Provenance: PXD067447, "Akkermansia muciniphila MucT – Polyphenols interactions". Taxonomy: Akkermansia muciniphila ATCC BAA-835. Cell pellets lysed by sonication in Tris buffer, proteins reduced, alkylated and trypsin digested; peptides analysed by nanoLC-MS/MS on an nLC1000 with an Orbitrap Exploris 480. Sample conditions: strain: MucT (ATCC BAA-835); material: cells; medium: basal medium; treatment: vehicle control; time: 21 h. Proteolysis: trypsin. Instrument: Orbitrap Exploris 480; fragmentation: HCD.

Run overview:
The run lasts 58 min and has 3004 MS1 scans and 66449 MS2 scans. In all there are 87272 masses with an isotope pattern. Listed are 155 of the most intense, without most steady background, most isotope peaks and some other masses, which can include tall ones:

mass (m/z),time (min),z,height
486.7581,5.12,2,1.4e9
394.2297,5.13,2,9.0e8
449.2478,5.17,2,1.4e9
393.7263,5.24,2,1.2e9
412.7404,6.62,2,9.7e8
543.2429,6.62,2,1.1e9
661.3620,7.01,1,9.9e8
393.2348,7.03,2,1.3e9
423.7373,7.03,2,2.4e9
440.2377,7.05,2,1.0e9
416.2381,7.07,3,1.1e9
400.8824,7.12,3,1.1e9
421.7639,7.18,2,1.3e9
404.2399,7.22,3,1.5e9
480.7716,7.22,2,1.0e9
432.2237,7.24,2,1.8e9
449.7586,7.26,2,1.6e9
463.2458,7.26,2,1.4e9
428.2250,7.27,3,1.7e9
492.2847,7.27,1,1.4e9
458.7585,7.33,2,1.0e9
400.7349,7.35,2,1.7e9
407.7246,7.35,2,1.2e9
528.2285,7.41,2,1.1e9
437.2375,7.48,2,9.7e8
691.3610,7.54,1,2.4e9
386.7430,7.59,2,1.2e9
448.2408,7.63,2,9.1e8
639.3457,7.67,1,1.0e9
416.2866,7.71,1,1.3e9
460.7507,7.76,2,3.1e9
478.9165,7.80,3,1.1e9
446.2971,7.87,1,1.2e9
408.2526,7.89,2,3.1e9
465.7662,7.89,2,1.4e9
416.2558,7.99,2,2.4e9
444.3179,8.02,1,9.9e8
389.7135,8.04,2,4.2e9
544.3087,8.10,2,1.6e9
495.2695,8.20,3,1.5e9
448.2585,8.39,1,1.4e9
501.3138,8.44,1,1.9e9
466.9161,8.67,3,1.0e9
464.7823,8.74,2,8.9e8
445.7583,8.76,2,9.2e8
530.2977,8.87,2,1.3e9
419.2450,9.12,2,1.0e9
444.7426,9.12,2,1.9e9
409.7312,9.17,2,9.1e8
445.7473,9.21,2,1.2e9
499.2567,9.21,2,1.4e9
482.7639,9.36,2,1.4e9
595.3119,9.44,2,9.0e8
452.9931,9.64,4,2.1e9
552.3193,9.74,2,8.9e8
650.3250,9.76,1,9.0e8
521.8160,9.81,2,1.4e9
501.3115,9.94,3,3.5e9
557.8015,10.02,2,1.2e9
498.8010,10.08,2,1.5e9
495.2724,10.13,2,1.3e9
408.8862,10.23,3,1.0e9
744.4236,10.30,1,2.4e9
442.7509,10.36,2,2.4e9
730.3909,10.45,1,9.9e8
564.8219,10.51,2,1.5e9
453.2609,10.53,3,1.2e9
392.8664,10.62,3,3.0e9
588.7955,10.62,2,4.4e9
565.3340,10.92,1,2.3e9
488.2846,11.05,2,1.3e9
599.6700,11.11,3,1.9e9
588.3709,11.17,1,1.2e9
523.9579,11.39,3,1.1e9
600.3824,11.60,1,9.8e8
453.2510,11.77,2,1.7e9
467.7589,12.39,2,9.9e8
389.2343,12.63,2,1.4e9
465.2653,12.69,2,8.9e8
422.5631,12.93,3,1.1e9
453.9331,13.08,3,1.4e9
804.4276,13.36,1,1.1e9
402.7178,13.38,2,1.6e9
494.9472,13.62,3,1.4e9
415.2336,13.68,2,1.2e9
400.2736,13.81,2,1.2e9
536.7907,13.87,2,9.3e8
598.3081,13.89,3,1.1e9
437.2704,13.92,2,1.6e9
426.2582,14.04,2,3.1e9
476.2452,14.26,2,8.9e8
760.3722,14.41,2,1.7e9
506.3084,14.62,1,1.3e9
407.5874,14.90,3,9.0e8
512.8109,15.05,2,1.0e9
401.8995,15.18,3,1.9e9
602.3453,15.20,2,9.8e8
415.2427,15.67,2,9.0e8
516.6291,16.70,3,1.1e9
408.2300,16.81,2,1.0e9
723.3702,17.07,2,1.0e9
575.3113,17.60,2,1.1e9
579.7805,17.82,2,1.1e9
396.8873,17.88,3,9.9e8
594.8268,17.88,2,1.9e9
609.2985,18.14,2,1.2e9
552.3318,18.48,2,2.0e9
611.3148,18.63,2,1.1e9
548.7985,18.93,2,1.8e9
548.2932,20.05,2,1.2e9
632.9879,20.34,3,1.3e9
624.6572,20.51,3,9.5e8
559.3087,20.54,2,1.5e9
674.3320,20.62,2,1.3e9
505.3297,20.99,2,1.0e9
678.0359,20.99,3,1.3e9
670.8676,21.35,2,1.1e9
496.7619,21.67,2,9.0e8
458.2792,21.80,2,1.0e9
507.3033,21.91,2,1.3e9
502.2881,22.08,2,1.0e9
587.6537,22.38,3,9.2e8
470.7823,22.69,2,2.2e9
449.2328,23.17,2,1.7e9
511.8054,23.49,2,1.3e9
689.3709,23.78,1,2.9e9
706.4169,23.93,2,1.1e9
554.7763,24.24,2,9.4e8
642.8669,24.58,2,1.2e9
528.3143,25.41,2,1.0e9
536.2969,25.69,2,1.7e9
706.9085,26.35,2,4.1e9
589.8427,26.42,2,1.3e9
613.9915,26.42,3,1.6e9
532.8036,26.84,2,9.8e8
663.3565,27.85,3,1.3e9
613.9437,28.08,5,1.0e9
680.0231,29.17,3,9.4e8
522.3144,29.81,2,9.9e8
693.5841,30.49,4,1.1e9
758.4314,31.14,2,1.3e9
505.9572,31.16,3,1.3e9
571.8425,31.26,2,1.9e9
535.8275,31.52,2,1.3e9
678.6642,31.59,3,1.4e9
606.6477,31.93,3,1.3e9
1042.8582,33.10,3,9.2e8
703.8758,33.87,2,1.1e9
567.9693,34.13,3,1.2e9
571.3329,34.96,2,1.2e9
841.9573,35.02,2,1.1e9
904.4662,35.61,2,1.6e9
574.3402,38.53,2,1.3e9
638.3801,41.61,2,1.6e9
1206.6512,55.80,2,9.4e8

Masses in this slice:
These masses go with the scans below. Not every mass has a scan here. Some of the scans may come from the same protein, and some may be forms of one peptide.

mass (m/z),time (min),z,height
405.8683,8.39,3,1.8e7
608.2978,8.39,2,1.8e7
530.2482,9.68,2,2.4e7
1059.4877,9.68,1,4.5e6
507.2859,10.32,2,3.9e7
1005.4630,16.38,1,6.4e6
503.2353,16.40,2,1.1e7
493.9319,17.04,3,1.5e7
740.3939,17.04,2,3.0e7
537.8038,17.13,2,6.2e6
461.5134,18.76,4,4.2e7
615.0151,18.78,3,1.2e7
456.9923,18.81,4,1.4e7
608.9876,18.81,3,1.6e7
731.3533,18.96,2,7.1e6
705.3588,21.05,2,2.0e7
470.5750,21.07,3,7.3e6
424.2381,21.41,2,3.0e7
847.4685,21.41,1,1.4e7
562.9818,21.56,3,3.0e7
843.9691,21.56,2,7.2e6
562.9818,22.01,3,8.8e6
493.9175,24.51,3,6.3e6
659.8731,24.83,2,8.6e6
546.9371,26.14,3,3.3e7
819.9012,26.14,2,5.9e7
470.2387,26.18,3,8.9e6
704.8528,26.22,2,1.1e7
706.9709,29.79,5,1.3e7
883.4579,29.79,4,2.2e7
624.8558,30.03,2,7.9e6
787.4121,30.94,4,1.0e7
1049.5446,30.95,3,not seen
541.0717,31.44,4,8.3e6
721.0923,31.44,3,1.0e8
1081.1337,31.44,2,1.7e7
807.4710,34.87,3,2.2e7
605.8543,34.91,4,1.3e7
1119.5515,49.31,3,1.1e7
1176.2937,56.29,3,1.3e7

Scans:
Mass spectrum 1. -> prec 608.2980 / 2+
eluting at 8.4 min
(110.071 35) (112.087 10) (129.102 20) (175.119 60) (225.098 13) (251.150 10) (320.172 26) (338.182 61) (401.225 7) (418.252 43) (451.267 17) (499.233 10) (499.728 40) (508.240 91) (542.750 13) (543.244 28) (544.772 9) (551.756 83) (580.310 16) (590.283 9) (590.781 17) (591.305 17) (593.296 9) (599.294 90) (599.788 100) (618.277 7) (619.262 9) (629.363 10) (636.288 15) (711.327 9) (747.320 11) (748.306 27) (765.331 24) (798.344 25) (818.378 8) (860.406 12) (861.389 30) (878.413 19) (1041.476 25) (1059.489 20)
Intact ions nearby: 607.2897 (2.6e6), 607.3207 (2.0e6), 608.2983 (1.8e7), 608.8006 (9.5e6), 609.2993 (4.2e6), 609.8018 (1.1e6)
Candidate: ISHLECDSRR
Confidence: 99%
Identified fragments:
110.07  Imm-H
112.09  Imm-R-NH3
175.12  y1
225.10  int. SH
251.15  int. HL
320.17  b3-H2O
338.18  b3
401.23  y3-NH3
418.25  y3
451.27  b4
499.23  y8-H2O^2
499.73  y8-NH3^2
508.24  y8^2
542.75  y9-H2O^2
543.24  y9-NH3^2
551.76  y9^2
580.31  b5
599.29  p-H2O^2
599.79  p-NH3^2
618.28  y5-H2O
619.26  y5-NH3
636.29  y5
747.32  y6-H2O
748.31  y6-NH3
765.33  y6
798.34  b7
860.41  y7-H2O
861.39  y7-NH3
878.41  y7
1041.48  b9

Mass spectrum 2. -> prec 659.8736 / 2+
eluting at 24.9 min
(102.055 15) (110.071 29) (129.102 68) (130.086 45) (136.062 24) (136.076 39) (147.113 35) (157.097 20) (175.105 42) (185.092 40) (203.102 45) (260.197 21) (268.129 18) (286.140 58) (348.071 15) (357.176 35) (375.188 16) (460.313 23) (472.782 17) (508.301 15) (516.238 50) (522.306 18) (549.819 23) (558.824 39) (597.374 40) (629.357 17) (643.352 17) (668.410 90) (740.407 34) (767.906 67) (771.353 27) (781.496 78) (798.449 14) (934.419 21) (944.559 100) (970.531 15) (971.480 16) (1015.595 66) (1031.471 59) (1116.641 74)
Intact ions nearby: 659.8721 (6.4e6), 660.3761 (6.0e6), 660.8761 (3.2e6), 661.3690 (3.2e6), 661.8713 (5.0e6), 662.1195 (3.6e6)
Candidate: TTTAYIAHSLLK
Confidence: 99%
Identified fragments:
110.07  Imm-H
129.10  y1-H2O
130.09  y1-NH3
136.08  Imm-Y
147.11  y1
175.11  a2
185.09  b2-H2O
203.10  b2
260.20  y2
286.14  b3-H2O
357.18  b4-H2O
375.19  b4
460.31  y4
472.78  y8^2
508.30  y9^2
549.82  y10-H2O^2
558.82  y10^2
597.37  y5
668.41  y6
781.50  y7
944.56  y8
1015.60  y9
1116.64  y10

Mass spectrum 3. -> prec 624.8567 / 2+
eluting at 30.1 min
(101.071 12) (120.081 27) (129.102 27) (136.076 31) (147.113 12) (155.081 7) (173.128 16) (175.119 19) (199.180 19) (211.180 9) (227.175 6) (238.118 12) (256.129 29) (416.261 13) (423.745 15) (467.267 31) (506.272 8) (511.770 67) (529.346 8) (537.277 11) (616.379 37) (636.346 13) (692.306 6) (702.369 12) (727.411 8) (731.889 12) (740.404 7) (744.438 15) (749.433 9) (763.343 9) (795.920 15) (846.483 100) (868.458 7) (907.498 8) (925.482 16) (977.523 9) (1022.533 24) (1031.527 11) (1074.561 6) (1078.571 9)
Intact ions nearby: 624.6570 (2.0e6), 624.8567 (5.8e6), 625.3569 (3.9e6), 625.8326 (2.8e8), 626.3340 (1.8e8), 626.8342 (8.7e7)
Candidate: ILPGSC(+71.04)YIALK
Confidence: 35%
Identified fragments:
129.10  y1-H2O
136.08  Imm-Y
147.11  y1
199.18  a2
227.18  b2
511.77  y9^2
692.31  int. PGSC(+71.04)YI
868.46  y7
925.48  y8
1022.53  y9

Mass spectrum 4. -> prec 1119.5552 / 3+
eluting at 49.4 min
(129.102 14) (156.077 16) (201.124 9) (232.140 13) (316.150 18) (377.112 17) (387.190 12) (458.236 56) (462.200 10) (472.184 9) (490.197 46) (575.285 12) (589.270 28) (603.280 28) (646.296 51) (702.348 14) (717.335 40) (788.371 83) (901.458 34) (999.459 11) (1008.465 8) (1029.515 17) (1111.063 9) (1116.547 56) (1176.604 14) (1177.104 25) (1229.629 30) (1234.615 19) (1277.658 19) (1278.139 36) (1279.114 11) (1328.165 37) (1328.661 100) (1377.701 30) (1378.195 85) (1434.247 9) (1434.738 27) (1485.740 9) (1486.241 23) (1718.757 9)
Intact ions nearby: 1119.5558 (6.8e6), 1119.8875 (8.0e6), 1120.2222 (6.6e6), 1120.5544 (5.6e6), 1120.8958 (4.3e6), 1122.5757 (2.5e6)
Candidate: LSDACIVTSDNPRSEEPLSIISQIAAGMPEGR
Confidence: 99%
Identified fragments:
201.12  b2
232.14  y2
316.15  b3
377.11  int. SDAC
387.19  b4
458.24  y4
462.20  a5
472.18  b5-H2O
490.20  b5
575.29  a6
589.27  y5
603.28  b6
646.30  y6
702.35  b7
717.34  y7
788.37  y8
901.46  y9
999.46  b19-NH3^2
1029.52  y10
1111.06  y21-NH3^2
1116.55  y11
1176.60  y22^2
1177.10  y22^2 M+1
1229.63  y12
1328.17  y25^2
1328.66  y25^2 M+1
1377.70  y26^2
1378.20  y26^2 M+1
1434.25  y27^2
1434.74  y27^2 M+1
1485.74  y28^2
1486.24  y28^2 M+1

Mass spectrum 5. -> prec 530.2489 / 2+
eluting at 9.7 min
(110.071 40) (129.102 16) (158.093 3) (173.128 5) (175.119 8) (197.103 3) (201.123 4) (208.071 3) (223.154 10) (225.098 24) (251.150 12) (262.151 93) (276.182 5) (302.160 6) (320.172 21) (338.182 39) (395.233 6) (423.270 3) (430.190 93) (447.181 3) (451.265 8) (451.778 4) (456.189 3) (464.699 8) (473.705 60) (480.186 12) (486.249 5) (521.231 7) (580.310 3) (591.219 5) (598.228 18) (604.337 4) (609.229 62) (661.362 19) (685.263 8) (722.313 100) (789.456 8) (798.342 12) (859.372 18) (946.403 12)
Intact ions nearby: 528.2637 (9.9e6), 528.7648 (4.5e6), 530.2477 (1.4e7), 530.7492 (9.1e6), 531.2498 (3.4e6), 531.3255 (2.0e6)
Against scan 1, the neutral mass is about 156.10 Da lighter. The peaks in common include scan 1's b3, b4, b5, b7 and y1. Shifted by that mass, divided by the ion's charge: scan 1's y3 to 262.15 (y2 here), y5 to 480.19 (y4 here), y6 to 609.23 (y5 here), y7 to 722.31 (y6 here), y8^2 to 430.19 (y7^2 here).
Candidate: ISHLECDSR
Confidence: 99%
Identified fragments:
110.07  Imm-H
158.09  y1-NH3
173.13  a2
175.12  y1
197.10  int. SH-CO
201.12  b2
223.15  int. HL-CO
225.10  int. SH
251.15  int. HL
262.15  y2
320.17  b3-H2O
338.18  b3
423.27  a4
430.19  y7^2
451.27  b4
464.70  y8-H2O^2
473.71  y8^2
480.19  y4
580.31  b5
591.22  y5-H2O
609.23  y5
722.31  y6
798.34  b7
859.37  y7
946.40  y8

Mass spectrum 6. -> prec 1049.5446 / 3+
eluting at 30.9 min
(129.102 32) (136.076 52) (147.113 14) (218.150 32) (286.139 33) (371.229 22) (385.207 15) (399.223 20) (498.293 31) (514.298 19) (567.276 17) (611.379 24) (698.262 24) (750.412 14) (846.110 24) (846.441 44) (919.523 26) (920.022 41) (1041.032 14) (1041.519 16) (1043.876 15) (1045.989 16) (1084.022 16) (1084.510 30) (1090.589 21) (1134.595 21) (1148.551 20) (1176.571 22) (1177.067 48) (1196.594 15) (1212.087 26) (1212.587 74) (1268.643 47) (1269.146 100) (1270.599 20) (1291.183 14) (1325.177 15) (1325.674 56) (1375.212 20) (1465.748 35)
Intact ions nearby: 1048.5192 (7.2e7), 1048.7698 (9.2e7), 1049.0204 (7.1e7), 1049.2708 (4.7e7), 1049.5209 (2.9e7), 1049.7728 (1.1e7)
Candidate: LGDIVLIAGKGHENYQELSTGRIDFSDAK
Confidence: 90%
Identified fragments:
129.10  y1-H2O
136.08  Imm-Y
147.11  y1
218.15  y2
286.14  b3
371.23  a4
385.21  int. GDIV
399.22  b4
498.29  b5
567.28  y5
611.38  b6
846.44  b16-NH3^2
1043.88  p-NH3^3
1084.02  y19^2
1176.57  y21^2
1177.07  y21^2 M+1
1196.59  y11
1212.09  y22^2
1268.64  y23^2
1269.15  y23^2 M+1
1325.18  y24^2

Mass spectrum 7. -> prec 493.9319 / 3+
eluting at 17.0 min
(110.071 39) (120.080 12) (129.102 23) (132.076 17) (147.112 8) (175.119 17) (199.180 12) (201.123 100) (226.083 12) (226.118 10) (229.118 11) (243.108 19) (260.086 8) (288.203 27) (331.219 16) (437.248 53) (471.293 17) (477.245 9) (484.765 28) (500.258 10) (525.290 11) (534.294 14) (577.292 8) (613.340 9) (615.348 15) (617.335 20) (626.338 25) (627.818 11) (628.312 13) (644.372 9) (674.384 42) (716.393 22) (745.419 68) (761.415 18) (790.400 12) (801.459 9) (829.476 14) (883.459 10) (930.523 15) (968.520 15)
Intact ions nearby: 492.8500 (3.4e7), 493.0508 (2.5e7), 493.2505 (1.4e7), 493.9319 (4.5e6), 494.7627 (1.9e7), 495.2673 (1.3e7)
Candidate: DLPSHTLTGSPQVK
Confidence: 99%
Identified fragments:
110.07  Imm-H
129.10  y1-H2O
147.11  y1
201.12  a2
229.12  b2
471.29  y4
525.29  y10-H2O^2
534.29  y10^2
615.35  y6
617.34  y12-H2O^2
626.34  y12^2
716.39  y7
829.48  y8
930.52  y9

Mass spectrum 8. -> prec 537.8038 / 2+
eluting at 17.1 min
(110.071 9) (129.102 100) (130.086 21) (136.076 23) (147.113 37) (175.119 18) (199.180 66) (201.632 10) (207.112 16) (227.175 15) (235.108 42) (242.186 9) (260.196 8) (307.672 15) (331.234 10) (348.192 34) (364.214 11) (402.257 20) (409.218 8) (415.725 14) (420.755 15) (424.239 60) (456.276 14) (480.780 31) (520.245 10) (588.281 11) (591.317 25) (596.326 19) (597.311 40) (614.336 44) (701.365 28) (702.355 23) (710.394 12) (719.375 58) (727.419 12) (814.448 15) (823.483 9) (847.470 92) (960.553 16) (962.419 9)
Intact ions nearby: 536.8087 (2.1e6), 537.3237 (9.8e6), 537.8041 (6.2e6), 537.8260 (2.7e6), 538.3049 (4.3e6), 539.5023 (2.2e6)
Candidate: YAIIPDRAR
Confidence: 90%
Identified fragments:
136.08  Imm-Y
175.12  y1
207.11  a2
235.11  b2
307.67  y5^2
348.19  b3
364.21  y6^2
402.26  y3
420.76  y7^2
456.28  y8^2
596.33  y5-H2O
597.31  y5-NH3
614.34  y5
710.39  y6-NH3
727.42  y6
823.48  y7-NH3

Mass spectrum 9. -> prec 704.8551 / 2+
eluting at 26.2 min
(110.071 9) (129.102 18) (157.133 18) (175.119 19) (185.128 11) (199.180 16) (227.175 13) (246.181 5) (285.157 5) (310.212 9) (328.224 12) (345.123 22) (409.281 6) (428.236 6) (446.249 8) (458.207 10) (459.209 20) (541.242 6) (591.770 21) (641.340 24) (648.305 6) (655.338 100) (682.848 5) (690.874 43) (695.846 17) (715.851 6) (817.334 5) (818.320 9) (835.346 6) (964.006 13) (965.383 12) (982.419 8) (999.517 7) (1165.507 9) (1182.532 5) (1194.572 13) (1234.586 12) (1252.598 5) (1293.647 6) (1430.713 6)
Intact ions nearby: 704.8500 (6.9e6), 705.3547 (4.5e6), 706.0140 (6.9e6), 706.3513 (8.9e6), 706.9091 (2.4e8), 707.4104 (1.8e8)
Candidate: LITVFGCGGDRDR
Confidence: 99%
Identified fragments:
175.12  y1
199.18  a2
227.18  b2
310.21  b3-H2O
328.22  b3
409.28  b4-H2O
428.24  y3-H2O
446.25  y3
541.24  y10^2
591.77  y11^2
648.31  y12^2
695.85  p-H2O^2
817.33  y8-H2O
818.32  y8-NH3
835.35  y8
965.38  y9-NH3
982.42  y9
1165.51  y11-NH3
1182.53  y11
1234.59  b12

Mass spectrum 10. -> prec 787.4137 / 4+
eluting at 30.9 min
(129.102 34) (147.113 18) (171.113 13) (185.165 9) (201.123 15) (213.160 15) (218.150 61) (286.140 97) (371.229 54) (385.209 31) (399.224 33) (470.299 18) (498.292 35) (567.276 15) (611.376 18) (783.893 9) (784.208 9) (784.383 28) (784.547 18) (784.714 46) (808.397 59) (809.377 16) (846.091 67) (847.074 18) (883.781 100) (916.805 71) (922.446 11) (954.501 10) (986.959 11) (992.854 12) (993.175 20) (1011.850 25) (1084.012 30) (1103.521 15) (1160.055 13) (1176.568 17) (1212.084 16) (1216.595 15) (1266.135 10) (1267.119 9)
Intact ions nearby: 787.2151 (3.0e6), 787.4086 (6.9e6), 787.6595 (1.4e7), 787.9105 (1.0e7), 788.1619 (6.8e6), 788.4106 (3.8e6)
The same neutral mass as scan 6, at another charge and at about the same time. Shared peaks include that scan's b5, b6, y1, y2, y5, y19^2, y21^2 and y22^2.
Candidate: LGDIVLIAGKGHENYQELSTGRIDFSDAK
Confidence: 90%
Identified fragments:
129.10  y1-H2O
147.11  y1
171.11  b2
185.17  int. IV-CO
201.12  y2-NH3
213.16  int. IV
218.15  y2
286.14  b3
371.23  a4
385.21  int. GDIV
399.22  b4
470.30  a5
498.29  b5
567.28  y5
611.38  b6
783.89  y14^2
784.71  y21^3
808.40  y22^3
846.09  y23^3
883.78  y24^3
916.81  y25^3
922.45  y16^2
954.50  y26^3
986.96  y17^2
1011.85  y28^3
1084.01  y19^2
1176.57  y21^2
1212.08  y22^2

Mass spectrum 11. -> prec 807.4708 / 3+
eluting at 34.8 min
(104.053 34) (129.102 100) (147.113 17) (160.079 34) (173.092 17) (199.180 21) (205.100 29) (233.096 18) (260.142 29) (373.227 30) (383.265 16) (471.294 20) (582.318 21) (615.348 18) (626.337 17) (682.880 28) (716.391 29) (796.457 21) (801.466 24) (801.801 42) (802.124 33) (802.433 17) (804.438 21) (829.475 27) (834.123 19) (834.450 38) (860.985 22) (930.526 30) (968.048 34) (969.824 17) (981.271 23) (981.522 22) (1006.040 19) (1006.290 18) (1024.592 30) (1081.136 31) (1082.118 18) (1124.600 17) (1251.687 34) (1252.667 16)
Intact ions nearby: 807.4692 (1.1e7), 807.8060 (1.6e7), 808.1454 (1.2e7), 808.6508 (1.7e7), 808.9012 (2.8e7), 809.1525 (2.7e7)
Compared with scan 7, the neutral mass is about 940.62 Da heavier. The peaks in common include that scan's y1, y4, y6, y7, y8, y9 and y12^2.
Candidate: MKLLTLLKDLPSHTLTGSPQVK
Confidence: 99%
Identified fragments:
104.05  Imm-M
129.10  y1-H2O
147.11  y1
260.14  b2
373.23  b3
471.29  y4
615.35  y6
626.34  y12^2
682.88  y13^2
716.39  y7
796.46  b14^2
801.47  p-H2O^3
801.80  p-NH3^3
804.44  y15^2
829.48  y8
860.99  y16^2
930.53  y9
968.05  y18^2
1024.59  y19^2
1081.14  y20^2
1251.69  y12

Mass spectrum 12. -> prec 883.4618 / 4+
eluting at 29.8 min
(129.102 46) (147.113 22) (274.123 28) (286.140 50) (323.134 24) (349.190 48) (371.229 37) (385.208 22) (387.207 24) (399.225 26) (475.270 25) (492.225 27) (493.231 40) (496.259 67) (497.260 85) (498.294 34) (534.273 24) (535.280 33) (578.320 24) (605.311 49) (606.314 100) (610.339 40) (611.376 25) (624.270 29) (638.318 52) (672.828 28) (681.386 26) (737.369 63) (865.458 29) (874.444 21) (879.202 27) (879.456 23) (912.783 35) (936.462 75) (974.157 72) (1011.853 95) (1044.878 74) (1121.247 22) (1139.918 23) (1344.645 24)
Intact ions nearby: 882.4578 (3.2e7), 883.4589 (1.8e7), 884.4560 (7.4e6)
Compared with scan 10, this peptide measures about 384.19 Da heavier. The peaks in common include that scan's b3, b4, b5 and b6. Moved by the same mass, divided by the ion's charge: that scan's y21^3 to 912.78 (y24^3 here), y22^3 to 936.46 (y25^3 here), y23^3 to 974.16 (y26^3 here), y24^3 to 1011.85 (y27^3 here), y25^3 to 1044.88 (y28^3 here).
Candidate: LGDIVLIAGKGHENYQELSTGRIDFSDAKEVR
Confidence: 60%
Identified fragments:
286.14  b3
371.23  a4
385.21  int. GDIV
399.23  b4
498.29  b5
611.38  b6
879.20  p-NH3^4
879.46  p-NH3^4 M+1
912.78  y24^3
936.46  y25^3
974.16  y26^3
1011.85  y27^3
1044.88  y28^3
1139.92  y31^3

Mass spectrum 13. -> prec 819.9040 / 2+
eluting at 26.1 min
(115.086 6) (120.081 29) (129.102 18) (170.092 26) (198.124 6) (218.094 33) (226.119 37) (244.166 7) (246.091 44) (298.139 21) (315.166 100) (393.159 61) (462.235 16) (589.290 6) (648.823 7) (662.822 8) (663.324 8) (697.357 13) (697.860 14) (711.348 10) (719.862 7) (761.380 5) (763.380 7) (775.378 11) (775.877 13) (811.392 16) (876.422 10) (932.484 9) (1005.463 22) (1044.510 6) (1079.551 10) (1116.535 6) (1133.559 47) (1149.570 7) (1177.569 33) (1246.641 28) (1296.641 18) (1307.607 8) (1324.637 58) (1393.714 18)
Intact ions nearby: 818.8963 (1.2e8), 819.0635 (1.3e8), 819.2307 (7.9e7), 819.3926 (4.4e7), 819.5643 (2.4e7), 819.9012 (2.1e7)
Candidate: NMFIKEREEFPQA
Confidence: 99%
Identified fragments:
120.08  Imm-F
198.12  int. PQ-CO
218.09  a2
226.12  int. PQ
246.09  b2
298.14  y3-NH3
315.17  y3
393.16  b3
462.24  y4
589.29  b9^2
662.82  b10^2
663.32  b10^2 M+1
697.36  y11^2
697.86  y11^2 M+1
711.35  b11^2
763.38  b6
775.38  b12^2
775.88  b12^2 M+1
811.39  p-NH3^2
876.42  y7
1005.46  y8
1116.54  y9-NH3
1133.56  y9
1149.57  a9
1177.57  b9
1246.64  y10
1296.64  a10
1307.61  b10-NH3
1324.64  b10
1393.71  y11

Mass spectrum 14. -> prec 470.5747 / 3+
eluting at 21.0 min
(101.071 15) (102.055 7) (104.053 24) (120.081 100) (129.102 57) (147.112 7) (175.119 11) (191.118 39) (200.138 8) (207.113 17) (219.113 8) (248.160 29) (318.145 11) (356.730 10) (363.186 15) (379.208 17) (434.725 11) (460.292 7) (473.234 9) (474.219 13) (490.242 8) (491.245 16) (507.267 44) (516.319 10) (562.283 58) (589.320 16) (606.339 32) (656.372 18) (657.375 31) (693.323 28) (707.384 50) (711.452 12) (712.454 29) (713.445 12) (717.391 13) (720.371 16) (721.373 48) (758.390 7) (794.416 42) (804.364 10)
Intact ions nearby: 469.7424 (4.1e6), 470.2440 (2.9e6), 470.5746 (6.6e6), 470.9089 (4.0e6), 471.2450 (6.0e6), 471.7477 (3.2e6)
Candidate: AKLFEQMAQDTK
Confidence: 99%
Identified fragments:
101.07  Imm-Q
102.06  Imm-E
104.05  Imm-M
120.08  Imm-F
129.10  y1-H2O
147.11  y1
200.14  b2
248.16  y2
363.19  y3
460.29  b4
473.23  y4-H2O
474.22  y4-NH3
491.25  y4
562.28  y5
693.32  y6
717.39  b6

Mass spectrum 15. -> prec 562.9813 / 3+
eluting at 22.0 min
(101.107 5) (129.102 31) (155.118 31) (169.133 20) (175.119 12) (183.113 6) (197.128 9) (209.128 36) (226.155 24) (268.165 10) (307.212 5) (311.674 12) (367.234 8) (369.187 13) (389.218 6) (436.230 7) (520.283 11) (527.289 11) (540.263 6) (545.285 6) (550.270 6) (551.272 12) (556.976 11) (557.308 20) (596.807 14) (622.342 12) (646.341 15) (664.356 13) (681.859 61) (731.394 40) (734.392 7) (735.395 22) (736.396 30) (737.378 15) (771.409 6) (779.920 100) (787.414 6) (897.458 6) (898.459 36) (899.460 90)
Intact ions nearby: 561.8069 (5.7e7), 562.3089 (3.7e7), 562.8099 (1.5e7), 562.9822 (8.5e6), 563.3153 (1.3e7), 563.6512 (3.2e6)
Candidate: KPVAVINIDDAYGRR
Confidence: 99%
Identified fragments:
101.11  a1
169.13  int. PV-CO
175.12  y1
197.13  int. PV
209.13  b2-NH3
226.16  b2
268.17  int. PVA
307.21  b3-H2O
311.67  y5^2
367.23  int. PVAV
369.19  y6^2
520.28  y14^3
540.26  y9^2
556.98  p-H2O^3
557.31  p-NH3^3
596.81  y10^2
622.34  y5
646.34  y11^2
681.86  y12^2
731.39  y13^2
771.41  y14-NH3^2
779.92  y14^2

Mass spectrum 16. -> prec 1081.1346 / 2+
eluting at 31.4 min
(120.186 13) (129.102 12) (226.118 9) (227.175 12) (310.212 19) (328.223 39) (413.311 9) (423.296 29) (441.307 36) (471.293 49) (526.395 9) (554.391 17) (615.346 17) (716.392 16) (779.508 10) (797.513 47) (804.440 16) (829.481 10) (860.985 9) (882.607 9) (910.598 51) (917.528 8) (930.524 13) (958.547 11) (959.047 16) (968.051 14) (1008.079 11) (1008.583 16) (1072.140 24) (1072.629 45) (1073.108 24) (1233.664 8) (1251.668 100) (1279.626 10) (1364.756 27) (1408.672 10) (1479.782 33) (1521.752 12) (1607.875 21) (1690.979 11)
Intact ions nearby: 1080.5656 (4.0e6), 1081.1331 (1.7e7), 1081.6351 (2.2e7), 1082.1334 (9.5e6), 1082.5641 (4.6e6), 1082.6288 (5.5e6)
Against scan 11, this peptide measures about 259.14 Da lighter. The peaks in common include that scan's y6, y7, y8, y9, y12, y15^2, y16^2 and y18^2.
Candidate: LLTLLKDLPSHTLTGSPQVK
Confidence: 99%
Identified fragments:
129.10  y1-H2O
226.12  int. PQ
227.18  b2
310.21  b3-H2O
328.22  b3
413.31  a4
423.30  b4-H2O
441.31  b4
471.29  y4
526.40  a5
554.39  b5
615.35  y6
716.39  y7
779.51  b7-H2O
797.51  b7
804.44  y15^2
829.48  y8
860.99  y16^2
882.61  a8
910.60  b8
917.53  y17^2
930.52  y9
958.55  b18^2
959.05  y18-H2O^2
968.05  y18^2
1008.08  b19^2
1008.58  b19^2 M+1
1072.63  p-NH3^2
1233.66  y12-H2O
1251.67  y12
1364.76  y13
1479.78  y14
1607.88  y15
1690.98  b16

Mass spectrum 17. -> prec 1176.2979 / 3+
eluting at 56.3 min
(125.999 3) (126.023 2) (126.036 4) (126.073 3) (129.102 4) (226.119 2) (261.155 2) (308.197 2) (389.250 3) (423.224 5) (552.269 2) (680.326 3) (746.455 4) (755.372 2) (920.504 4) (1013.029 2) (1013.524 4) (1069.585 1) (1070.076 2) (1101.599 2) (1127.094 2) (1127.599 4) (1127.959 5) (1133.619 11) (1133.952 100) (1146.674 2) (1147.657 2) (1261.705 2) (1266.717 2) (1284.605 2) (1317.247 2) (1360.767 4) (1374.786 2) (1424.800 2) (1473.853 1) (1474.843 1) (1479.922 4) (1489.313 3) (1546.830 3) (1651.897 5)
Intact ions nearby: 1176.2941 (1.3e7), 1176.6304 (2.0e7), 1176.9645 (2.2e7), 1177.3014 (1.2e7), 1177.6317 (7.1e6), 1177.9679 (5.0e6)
Candidate: unknown

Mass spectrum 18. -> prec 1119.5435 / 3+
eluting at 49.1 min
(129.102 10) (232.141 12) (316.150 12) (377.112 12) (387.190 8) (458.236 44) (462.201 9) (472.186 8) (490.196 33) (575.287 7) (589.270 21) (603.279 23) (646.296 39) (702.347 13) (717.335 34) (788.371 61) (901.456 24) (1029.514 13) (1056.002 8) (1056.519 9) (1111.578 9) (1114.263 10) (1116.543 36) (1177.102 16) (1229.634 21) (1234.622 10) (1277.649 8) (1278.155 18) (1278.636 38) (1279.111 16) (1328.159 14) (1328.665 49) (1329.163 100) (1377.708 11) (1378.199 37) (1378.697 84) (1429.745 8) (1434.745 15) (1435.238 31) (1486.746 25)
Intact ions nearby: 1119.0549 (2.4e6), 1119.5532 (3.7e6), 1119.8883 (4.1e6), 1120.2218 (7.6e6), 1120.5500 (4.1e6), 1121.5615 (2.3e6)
Same precursor as scan 4 and at about the same time. Recurring here: that scan's y6, y7, y8, y9, y10, y11, y12 and y25^2.
Candidate: LSDACIVTSDNPRSEEPLSIISQIAAGMPEGR
Confidence: 90%
Identified fragments:
232.14  y2
316.15  b3
377.11  int. SDAC
387.19  b4
458.24  y4
462.20  a5
472.19  b5-H2O
490.20  b5
575.29  a6
589.27  y5
603.28  b6
646.30  y6
702.35  b7
717.34  y7
788.37  y8
901.46  y9
1029.51  y10
1056.00  b20-NH3^2
1116.54  y11
1229.63  y12
1328.16  y25^2
1429.75  y14

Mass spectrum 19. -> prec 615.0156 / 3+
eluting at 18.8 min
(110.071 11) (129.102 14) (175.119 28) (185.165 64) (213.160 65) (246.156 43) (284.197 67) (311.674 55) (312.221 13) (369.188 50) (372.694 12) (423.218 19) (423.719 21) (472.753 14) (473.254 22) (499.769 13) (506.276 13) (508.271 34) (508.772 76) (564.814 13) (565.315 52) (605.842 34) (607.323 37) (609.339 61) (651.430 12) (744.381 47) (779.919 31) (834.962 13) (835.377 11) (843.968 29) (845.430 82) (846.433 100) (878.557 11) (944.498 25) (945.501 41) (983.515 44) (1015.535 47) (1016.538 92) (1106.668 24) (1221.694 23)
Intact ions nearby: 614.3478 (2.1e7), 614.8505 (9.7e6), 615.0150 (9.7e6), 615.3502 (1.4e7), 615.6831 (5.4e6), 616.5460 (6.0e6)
Relative to scan 15, this peptide measures about 156.10 Da heavier. Shared peaks include scan 15's y1, y5^2, y6^2 and y14^2.
Candidate: RKPVAVINIDDAYGRR
Confidence: 90%
Identified fragments:
175.12  y1
311.67  y5^2
369.19  y6^2
609.34  p-NH3^3
651.43  b6
779.92  y14^2
834.96  b15^2
835.38  y7-NH3
843.97  y15^2
878.56  b8
1106.67  b10
1221.69  b11
Probable second peptide in the scan: VLAVTHTMISR (2+), giving b2 213.16, b3 284.20, y4 506.28, y5 607.32, y6 744.38, y7 845.43, y8 944.50, y9 1015.54

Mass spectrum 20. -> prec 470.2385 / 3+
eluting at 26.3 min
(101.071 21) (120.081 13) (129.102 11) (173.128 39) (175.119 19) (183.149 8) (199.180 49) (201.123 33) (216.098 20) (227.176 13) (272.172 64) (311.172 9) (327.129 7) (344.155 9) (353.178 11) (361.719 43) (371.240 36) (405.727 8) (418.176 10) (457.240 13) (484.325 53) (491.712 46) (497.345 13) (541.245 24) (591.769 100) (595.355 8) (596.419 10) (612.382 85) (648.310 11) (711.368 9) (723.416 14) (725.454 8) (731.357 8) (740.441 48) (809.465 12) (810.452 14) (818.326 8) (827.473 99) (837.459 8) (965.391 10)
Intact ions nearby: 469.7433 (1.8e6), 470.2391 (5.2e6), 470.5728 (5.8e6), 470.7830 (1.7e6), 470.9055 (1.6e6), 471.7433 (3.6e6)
Same neutral mass as scan 9, in a different charge state and at about the same time. Recurring here: scan 9's b2, y1, y10^2, y11^2 and y12^2.
Candidate: LITVFGCGGDRDR
Confidence: 99%
Identified fragments:
120.08  Imm-F
175.12  y1
199.18  a2
227.18  b2
418.18  y8^2
491.71  y9^2
541.25  y10^2
591.77  y11^2
648.31  y12^2
818.33  y8-NH3
965.39  y9-NH3

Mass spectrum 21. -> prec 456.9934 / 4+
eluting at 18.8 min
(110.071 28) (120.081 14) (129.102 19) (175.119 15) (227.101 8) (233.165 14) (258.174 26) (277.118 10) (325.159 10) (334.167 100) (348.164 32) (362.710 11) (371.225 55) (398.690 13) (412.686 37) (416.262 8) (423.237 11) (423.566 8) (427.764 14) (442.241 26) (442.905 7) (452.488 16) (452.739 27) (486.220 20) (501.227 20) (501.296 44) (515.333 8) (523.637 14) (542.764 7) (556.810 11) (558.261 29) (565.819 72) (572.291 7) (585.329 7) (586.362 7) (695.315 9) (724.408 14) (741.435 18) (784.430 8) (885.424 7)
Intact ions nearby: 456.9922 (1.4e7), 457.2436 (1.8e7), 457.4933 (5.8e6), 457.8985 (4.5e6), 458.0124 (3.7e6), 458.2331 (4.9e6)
Candidate: GTRADGHEFIPEAIRR
Confidence: 99%
Identified fragments:
110.07  Imm-H
120.08  Imm-F
175.12  y1
227.10  int. PE
258.17  y4^2
277.12  int. EF
348.16  b7^2
362.71  y6-NH3^2
371.23  y6^2
412.69  b8^2
423.24  y10^3
427.76  y7^2
442.24  y11^3
452.49  p-H2O^4
452.74  p-NH3^4
486.22  b9^2
501.30  y8^2
515.33  y4
542.76  b10^2
556.81  y9-H2O^2
558.26  b6
565.82  y9^2
695.32  b7
724.41  y6-NH3
741.44  y6

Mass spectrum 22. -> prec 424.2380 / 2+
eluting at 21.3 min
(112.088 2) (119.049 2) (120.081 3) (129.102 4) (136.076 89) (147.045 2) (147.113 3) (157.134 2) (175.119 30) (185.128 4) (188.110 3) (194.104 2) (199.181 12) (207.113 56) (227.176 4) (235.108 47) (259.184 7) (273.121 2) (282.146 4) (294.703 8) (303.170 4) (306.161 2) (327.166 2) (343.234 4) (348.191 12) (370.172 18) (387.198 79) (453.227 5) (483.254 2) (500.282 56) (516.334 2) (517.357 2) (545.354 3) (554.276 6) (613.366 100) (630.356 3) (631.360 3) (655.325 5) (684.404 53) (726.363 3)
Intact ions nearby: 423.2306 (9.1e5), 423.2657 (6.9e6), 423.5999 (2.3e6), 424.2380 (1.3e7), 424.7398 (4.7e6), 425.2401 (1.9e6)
Relative to scan 8, this peptide measures about 227.13 Da lighter. The peaks in common include scan 8's b2, b3 and y1. Shifted by that mass: scan 8's y5 to 387.20 (y3 here), y6 to 500.28 (y4 here).
Candidate: YAIIPDR
Confidence: 99%
Identified fragments:
112.09  Imm-R-NH3
136.08  Imm-Y
157.13  int. AI-CO
175.12  y1
185.13  int. AI
199.18  int. II-CO
207.11  a2
227.18  int. II
235.11  b2
273.12  y2-NH3
348.19  b3
370.17  y3-NH3
387.20  y3
483.25  y4-NH3
500.28  y4
613.37  y5
684.40  y6

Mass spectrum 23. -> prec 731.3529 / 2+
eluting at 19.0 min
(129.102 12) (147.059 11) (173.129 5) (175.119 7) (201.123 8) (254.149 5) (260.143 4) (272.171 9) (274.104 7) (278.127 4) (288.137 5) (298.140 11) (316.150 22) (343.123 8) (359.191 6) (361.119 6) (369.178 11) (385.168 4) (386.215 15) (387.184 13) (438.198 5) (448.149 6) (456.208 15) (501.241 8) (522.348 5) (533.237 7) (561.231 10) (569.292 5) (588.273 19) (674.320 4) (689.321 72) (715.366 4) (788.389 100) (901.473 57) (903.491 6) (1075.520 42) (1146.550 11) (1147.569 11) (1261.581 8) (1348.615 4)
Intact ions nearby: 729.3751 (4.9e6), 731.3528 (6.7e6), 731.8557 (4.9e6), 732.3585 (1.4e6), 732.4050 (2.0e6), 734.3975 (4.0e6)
Against scan 4, this peptide measures about 1894.95 Da lighter. Recurring here: that scan's b2, b3 and b4.
Candidate: LSDAC(+71.04)IVTSDNPR
Confidence: 90%
Identified fragments:
173.13  a2
175.12  y1
201.12  b2
260.14  int. C(+71.04)I-CO
272.17  y2
274.10  int. SDA
288.14  int. C(+71.04)I
298.14  b3-H2O
316.15  b3
359.19  a4
361.12  int. DAC(+71.04)
369.18  b4-H2O
386.22  y3
387.18  b4
448.15  int. SDAC(+71.04)
501.24  y4
533.24  a5
561.23  b5
588.27  y5
674.32  b6
689.32  y6
788.39  y7
901.47  y8
1075.52  y9
1146.55  y10
1261.58  y11
1348.62  y12

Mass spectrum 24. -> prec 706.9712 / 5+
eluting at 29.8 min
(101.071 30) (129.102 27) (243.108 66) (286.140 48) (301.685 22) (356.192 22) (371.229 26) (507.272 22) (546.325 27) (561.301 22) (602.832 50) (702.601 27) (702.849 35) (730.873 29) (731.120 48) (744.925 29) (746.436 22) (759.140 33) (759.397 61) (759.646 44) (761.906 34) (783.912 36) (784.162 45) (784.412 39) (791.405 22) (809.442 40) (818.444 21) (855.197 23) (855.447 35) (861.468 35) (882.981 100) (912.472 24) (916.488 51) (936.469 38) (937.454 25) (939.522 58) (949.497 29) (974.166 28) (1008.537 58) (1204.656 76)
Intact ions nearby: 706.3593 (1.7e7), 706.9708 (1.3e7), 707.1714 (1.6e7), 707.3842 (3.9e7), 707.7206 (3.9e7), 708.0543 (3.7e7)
Relative to scan 10, the neutral mass is about 384.19 Da heavier. Shared peaks include that scan's b3. Shifted by that mass, divided by the ion's charge: that scan's y22^3 to 936.47 (y25^3 here), y23^3 to 974.17 (y26^3 here).
Candidate: LGDIVLIAGKGHENYQELSTGRIDFSDAKEVR
Confidence: 60%
Identified fragments:
101.07  Imm-Q
286.14  b3
301.69  y5^2
936.47  y25^3
974.17  y26^3

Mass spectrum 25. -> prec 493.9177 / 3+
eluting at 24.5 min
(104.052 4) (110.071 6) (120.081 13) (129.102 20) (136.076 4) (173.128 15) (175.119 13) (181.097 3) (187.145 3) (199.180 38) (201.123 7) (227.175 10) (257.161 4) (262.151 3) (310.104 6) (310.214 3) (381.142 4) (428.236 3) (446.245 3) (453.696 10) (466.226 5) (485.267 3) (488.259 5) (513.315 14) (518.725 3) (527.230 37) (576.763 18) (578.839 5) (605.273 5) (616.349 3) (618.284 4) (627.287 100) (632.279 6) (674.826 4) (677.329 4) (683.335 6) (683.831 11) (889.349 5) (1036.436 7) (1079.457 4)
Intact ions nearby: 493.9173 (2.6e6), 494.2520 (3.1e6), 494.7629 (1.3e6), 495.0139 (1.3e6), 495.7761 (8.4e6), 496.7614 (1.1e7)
Against scan 9, the neutral mass is about 71.04 Da heavier. The peaks in common include scan 9's b2, y1 and y3. Moved by the same mass, divided by the ion's charge: that scan's y10^2 to 576.76, y11^2 to 627.29, y12^2 to 683.83.
Candidate: LITVFGC(+71.04)GGDRDR
Confidence: 70%
Identified fragments:
120.08  Imm-F
173.13  int. TV-CO
175.12  y1
199.18  a2
201.12  int. TV
227.18  b2
310.21  b3-H2O
428.24  y3-H2O
446.25  y3
453.70  y8^2
527.23  y9^2
576.76  y10^2
627.29  y11^2
674.83  y12-H2O^2
683.83  y12^2
889.35  y8-NH3

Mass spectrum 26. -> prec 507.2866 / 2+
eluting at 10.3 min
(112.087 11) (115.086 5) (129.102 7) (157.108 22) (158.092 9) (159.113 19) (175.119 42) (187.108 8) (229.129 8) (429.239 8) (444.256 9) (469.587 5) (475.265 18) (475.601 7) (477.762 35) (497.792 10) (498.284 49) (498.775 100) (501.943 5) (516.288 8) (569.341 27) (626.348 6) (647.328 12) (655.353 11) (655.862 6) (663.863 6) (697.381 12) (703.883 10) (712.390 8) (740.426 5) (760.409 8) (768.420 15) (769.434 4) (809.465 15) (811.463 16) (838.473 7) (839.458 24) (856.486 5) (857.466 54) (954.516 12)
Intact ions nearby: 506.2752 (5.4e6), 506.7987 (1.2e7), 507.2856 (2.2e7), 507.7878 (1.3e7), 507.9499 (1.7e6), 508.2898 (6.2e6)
Candidate: RPLMGAAAAR
Confidence: 99%
Identified fragments:
112.09  Imm-R-NH3
157.11  y1-H2O
158.09  y1-NH3
175.12  y1
229.13  y2-NH3
429.24  y9^2
498.28  b4
498.78  p-NH3^2
516.29  y6
626.35  b6
647.33  y7
697.38  b7
740.43  a8
760.41  y8
768.42  b8
811.46  a9
839.46  b9
857.47  y9

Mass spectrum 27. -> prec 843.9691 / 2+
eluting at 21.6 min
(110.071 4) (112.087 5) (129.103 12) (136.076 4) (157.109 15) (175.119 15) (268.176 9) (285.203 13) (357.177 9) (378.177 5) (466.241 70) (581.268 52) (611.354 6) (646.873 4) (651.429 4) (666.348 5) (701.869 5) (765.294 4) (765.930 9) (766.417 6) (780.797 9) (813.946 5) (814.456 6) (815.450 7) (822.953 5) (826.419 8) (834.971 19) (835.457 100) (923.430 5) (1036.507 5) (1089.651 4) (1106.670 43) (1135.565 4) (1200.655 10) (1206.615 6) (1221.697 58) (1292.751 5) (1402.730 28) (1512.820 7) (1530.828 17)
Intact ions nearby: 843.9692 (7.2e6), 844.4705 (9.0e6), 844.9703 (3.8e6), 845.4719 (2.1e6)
Compared with scan 19, the neutral mass is about 156.10 Da lighter. Shared peaks include scan 19's b6, b10, b11 and y1. Shifted by that mass, divided by the ion's charge: that scan's y14^2 to 701.87 (y13^2 here).
Candidate: RKPVAVINIDDAYGR
Confidence: 99%
Identified fragments:
112.09  Imm-R-NH3
136.08  Imm-Y
157.11  y1-H2O
175.12  y1
268.18  b2-NH3
285.20  b2
378.18  y3-NH3
466.24  y4
581.27  y5
611.35  b11^2
646.87  b12^2
651.43  b6
701.87  y13^2
834.97  p-H2O^2
835.46  p-NH3^2
923.43  y8
1036.51  y9
1089.65  b10-NH3
1106.67  b10
1135.57  y10
1206.62  y11
1221.70  b11
1402.73  y13
1512.82  b14
1530.83  y14

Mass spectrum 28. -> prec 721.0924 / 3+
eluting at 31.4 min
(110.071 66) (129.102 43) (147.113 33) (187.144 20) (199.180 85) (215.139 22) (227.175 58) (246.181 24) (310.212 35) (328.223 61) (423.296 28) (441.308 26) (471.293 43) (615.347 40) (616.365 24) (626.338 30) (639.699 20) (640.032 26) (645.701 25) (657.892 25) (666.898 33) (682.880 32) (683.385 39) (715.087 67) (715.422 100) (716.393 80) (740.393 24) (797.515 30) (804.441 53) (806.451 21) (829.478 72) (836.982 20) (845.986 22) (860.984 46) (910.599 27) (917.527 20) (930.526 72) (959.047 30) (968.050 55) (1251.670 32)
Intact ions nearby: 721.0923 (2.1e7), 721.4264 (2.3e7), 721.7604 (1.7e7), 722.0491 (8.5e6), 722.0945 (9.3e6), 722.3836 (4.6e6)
Same neutral mass as scan 16, at another charge and at about the same time. Shared peaks include that scan's y7, y8, y9, y12, y15^2, y16^2, y17^2 and y18^2.
Candidate: LLTLLKDLPSHTLTGSPQVK
Confidence: 99%
Identified fragments:
110.07  Imm-H
129.10  y1-H2O
147.11  y1
187.14  int. LT-CO
199.18  a2
215.14  int. LT
227.18  b2
246.18  y2
310.21  b3-H2O
328.22  b3
423.30  b4-H2O
441.31  b4
471.29  y4
615.35  y6
626.34  y12^2
645.70  y18^3
657.89  b12-H2O^2
666.90  b12^2
682.88  y13^2
683.39  y13^2 M+1
715.09  p-H2O^3
715.42  p-NH3^3
716.39  y7
740.39  y14^2
797.52  b7
804.44  y15^2
829.48  y8
836.98  b16-H2O^2
845.99  b16^2
860.98  y16^2
910.60  b8
917.53  y17^2
930.53  y9
959.05  y18-H2O^2
968.05  y18^2
1251.67  y12

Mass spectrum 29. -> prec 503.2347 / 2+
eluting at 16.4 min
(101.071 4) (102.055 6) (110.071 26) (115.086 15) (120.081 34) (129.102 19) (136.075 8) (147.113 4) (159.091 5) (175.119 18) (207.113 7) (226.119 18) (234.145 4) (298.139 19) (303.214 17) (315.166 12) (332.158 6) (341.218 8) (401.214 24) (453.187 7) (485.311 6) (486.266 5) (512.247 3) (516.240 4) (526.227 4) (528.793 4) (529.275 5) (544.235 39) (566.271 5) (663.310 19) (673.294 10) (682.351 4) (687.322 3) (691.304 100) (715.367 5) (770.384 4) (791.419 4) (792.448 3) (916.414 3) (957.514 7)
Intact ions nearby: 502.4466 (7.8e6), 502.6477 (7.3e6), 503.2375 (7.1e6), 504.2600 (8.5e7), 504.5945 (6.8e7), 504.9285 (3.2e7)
Against scan 13, this peptide measures about 633.34 Da lighter. Recurring here: scan 13's y3. Moved by the same mass: that scan's b9 to 544.24 (b4 here), b10 to 691.30 (b5 here).
Candidate: EREEFPQA
Confidence: 90%
Identified fragments:
101.07  Imm-Q
102.06  a1
120.08  Imm-F
226.12  int. PQ
298.14  y3-NH3
315.17  y3
516.24  a4
526.23  b4-H2O
544.24  b4
663.31  a5
673.29  b5-H2O
691.30  b5
916.41  b7

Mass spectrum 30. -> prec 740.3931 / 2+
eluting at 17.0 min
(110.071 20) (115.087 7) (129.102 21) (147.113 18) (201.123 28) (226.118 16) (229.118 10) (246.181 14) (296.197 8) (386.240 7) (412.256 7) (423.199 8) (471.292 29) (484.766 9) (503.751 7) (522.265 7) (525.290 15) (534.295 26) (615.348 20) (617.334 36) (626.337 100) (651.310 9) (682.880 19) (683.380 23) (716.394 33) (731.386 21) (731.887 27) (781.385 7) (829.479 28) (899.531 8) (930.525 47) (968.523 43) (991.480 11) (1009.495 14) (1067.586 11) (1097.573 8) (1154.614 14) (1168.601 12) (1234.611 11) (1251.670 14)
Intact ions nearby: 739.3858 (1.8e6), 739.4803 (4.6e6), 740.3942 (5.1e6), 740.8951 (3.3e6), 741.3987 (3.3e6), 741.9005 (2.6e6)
The same neutral mass as scan 7, in a different charge state and at about the same time. Shared peaks include scan 7's y1, y4, y6, y7, y8, y9, y10^2 and y12^2.
Candidate: DLPSHTLTGSPQVK
Confidence: 99%
Identified fragments:
110.07  Imm-H
129.10  y1-H2O
147.11  y1
201.12  a2
226.12  int. PQ
229.12  b2
246.18  y2
423.20  int. PSHT
471.29  y4
525.29  y10-H2O^2
534.30  y10^2
615.35  y6
617.33  y12-H2O^2
626.34  y12^2
651.31  b6
682.88  y13^2
683.38  y13^2 M+1
716.39  y7
731.39  p-H2O^2
731.89  p-NH3^2
829.48  y8
930.53  y9
991.48  b10-H2O
1009.50  b10
1067.59  y10
1154.61  y11
1234.61  b12
1251.67  y12

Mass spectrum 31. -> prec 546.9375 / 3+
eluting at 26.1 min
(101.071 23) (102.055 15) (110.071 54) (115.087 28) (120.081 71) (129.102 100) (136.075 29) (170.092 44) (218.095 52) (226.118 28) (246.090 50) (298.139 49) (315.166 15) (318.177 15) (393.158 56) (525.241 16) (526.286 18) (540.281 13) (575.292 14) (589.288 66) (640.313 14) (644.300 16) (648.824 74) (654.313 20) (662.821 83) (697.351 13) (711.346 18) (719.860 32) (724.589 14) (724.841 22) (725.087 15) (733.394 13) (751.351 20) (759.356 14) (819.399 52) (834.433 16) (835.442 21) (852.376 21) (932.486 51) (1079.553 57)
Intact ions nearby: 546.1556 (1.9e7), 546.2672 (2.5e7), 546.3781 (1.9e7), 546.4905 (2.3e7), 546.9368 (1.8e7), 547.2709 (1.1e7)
Same neutral mass as scan 13, in a different charge state and at about the same time. Shared peaks include scan 13's b2, b3, b9^2, b10^2, b11^2, y3 and y11^2.
Candidate: NMFIKEREEFPQA
Confidence: 90%
Identified fragments:
101.07  Imm-Q
102.06  Imm-E
120.08  Imm-F
218.10  a2
246.09  b2
298.14  y3-NH3
315.17  y3
393.16  b3
589.29  b9^2
654.31  b10-NH3^2
662.82  b10^2
697.35  y11^2
711.35  b11^2

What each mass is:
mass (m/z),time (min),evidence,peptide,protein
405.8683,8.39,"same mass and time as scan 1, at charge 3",ISHLECDSRR,murE
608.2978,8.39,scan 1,ISHLECDSRR,murE
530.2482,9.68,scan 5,ISHLECDSR,murE
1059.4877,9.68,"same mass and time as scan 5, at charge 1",ISHLECDSR,murE
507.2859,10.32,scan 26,RPLMGAAAAR,murE
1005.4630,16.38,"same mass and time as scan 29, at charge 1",EREEFPQA,murE
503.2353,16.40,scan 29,EREEFPQA,murE
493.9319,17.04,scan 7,DLPSHTLTGSPQVK,murE
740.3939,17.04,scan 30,DLPSHTLTGSPQVK,murE
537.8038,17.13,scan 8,YAIIPDRAR,murE
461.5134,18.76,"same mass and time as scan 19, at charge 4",RKPVAVINIDDAYGRR,murE
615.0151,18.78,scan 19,RKPVAVINIDDAYGRR,murE
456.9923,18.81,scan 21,GTRADGHEFIPEAIRR,murE
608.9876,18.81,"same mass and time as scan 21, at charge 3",GTRADGHEFIPEAIRR,murE
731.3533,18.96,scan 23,LSDAC(+71.04)IVTSDNPR,murE
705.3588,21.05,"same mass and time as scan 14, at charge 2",AKLFEQMAQDTK,murE
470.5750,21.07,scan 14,AKLFEQMAQDTK,murE
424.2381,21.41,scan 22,YAIIPDR,murE
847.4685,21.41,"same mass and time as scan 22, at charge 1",YAIIPDR,murE
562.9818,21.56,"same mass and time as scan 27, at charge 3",RKPVAVINIDDAYGR,murE
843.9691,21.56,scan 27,RKPVAVINIDDAYGR,murE
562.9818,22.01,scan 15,KPVAVINIDDAYGRR,murE
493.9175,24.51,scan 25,LITVFGC(+71.04)GGDRDR (uncertain),"murE, if the peptide is right"
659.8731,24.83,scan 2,TTTAYIAHSLLK,murE
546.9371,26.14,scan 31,NMFIKEREEFPQA,murE
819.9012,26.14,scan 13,NMFIKEREEFPQA,murE
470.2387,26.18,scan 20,LITVFGCGGDRDR,murE
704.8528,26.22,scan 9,LITVFGCGGDRDR,murE
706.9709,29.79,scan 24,LGDIVLIAGKGHENYQELSTGRIDFSDAKEVR (uncertain),"murE, if the peptide is right"
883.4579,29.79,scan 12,LGDIVLIAGKGHENYQELSTGRIDFSDAKEVR (uncertain),"murE, if the peptide is right"
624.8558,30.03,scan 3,ILPGSC(+71.04)YIALK (only a guess),"murE, if the peptide is right"
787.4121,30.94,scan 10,LGDIVLIAGKGHENYQELSTGRIDFSDAK,murE
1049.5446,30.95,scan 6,LGDIVLIAGKGHENYQELSTGRIDFSDAK,murE
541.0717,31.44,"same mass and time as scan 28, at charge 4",LLTLLKDLPSHTLTGSPQVK,murE
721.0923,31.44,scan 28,LLTLLKDLPSHTLTGSPQVK,murE
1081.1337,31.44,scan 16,LLTLLKDLPSHTLTGSPQVK,murE
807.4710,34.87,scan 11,MKLLTLLKDLPSHTLTGSPQVK,murE
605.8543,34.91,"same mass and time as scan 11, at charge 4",MKLLTLLKDLPSHTLTGSPQVK,murE
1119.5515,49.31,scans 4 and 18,LSDACIVTSDNPRSEEPLSIISQIAAGMPEGR,murE
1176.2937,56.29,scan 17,not assigned,-

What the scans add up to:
- Scans 1, 2, 4, 5, 6, 7, 8, 9, 10, 11, 13, 14, 15, 16, 18, 19, 20, 21, 22, 23, 26, 27, 28, 29, 30 and 31: 20 peptides of UDP-N-acetylmuramoyl-L-alanyl-D-glutamate--2,6-diaminopimelate ligase (murE, B2UPL3). These scans cover residues 1-32, 44-59, 118-129, 223-234, 237-252, 380-392, 395-445, 456-484 and 489-501 of its 501 residues. Scans 3, 12, 24 and 25 may belong here too.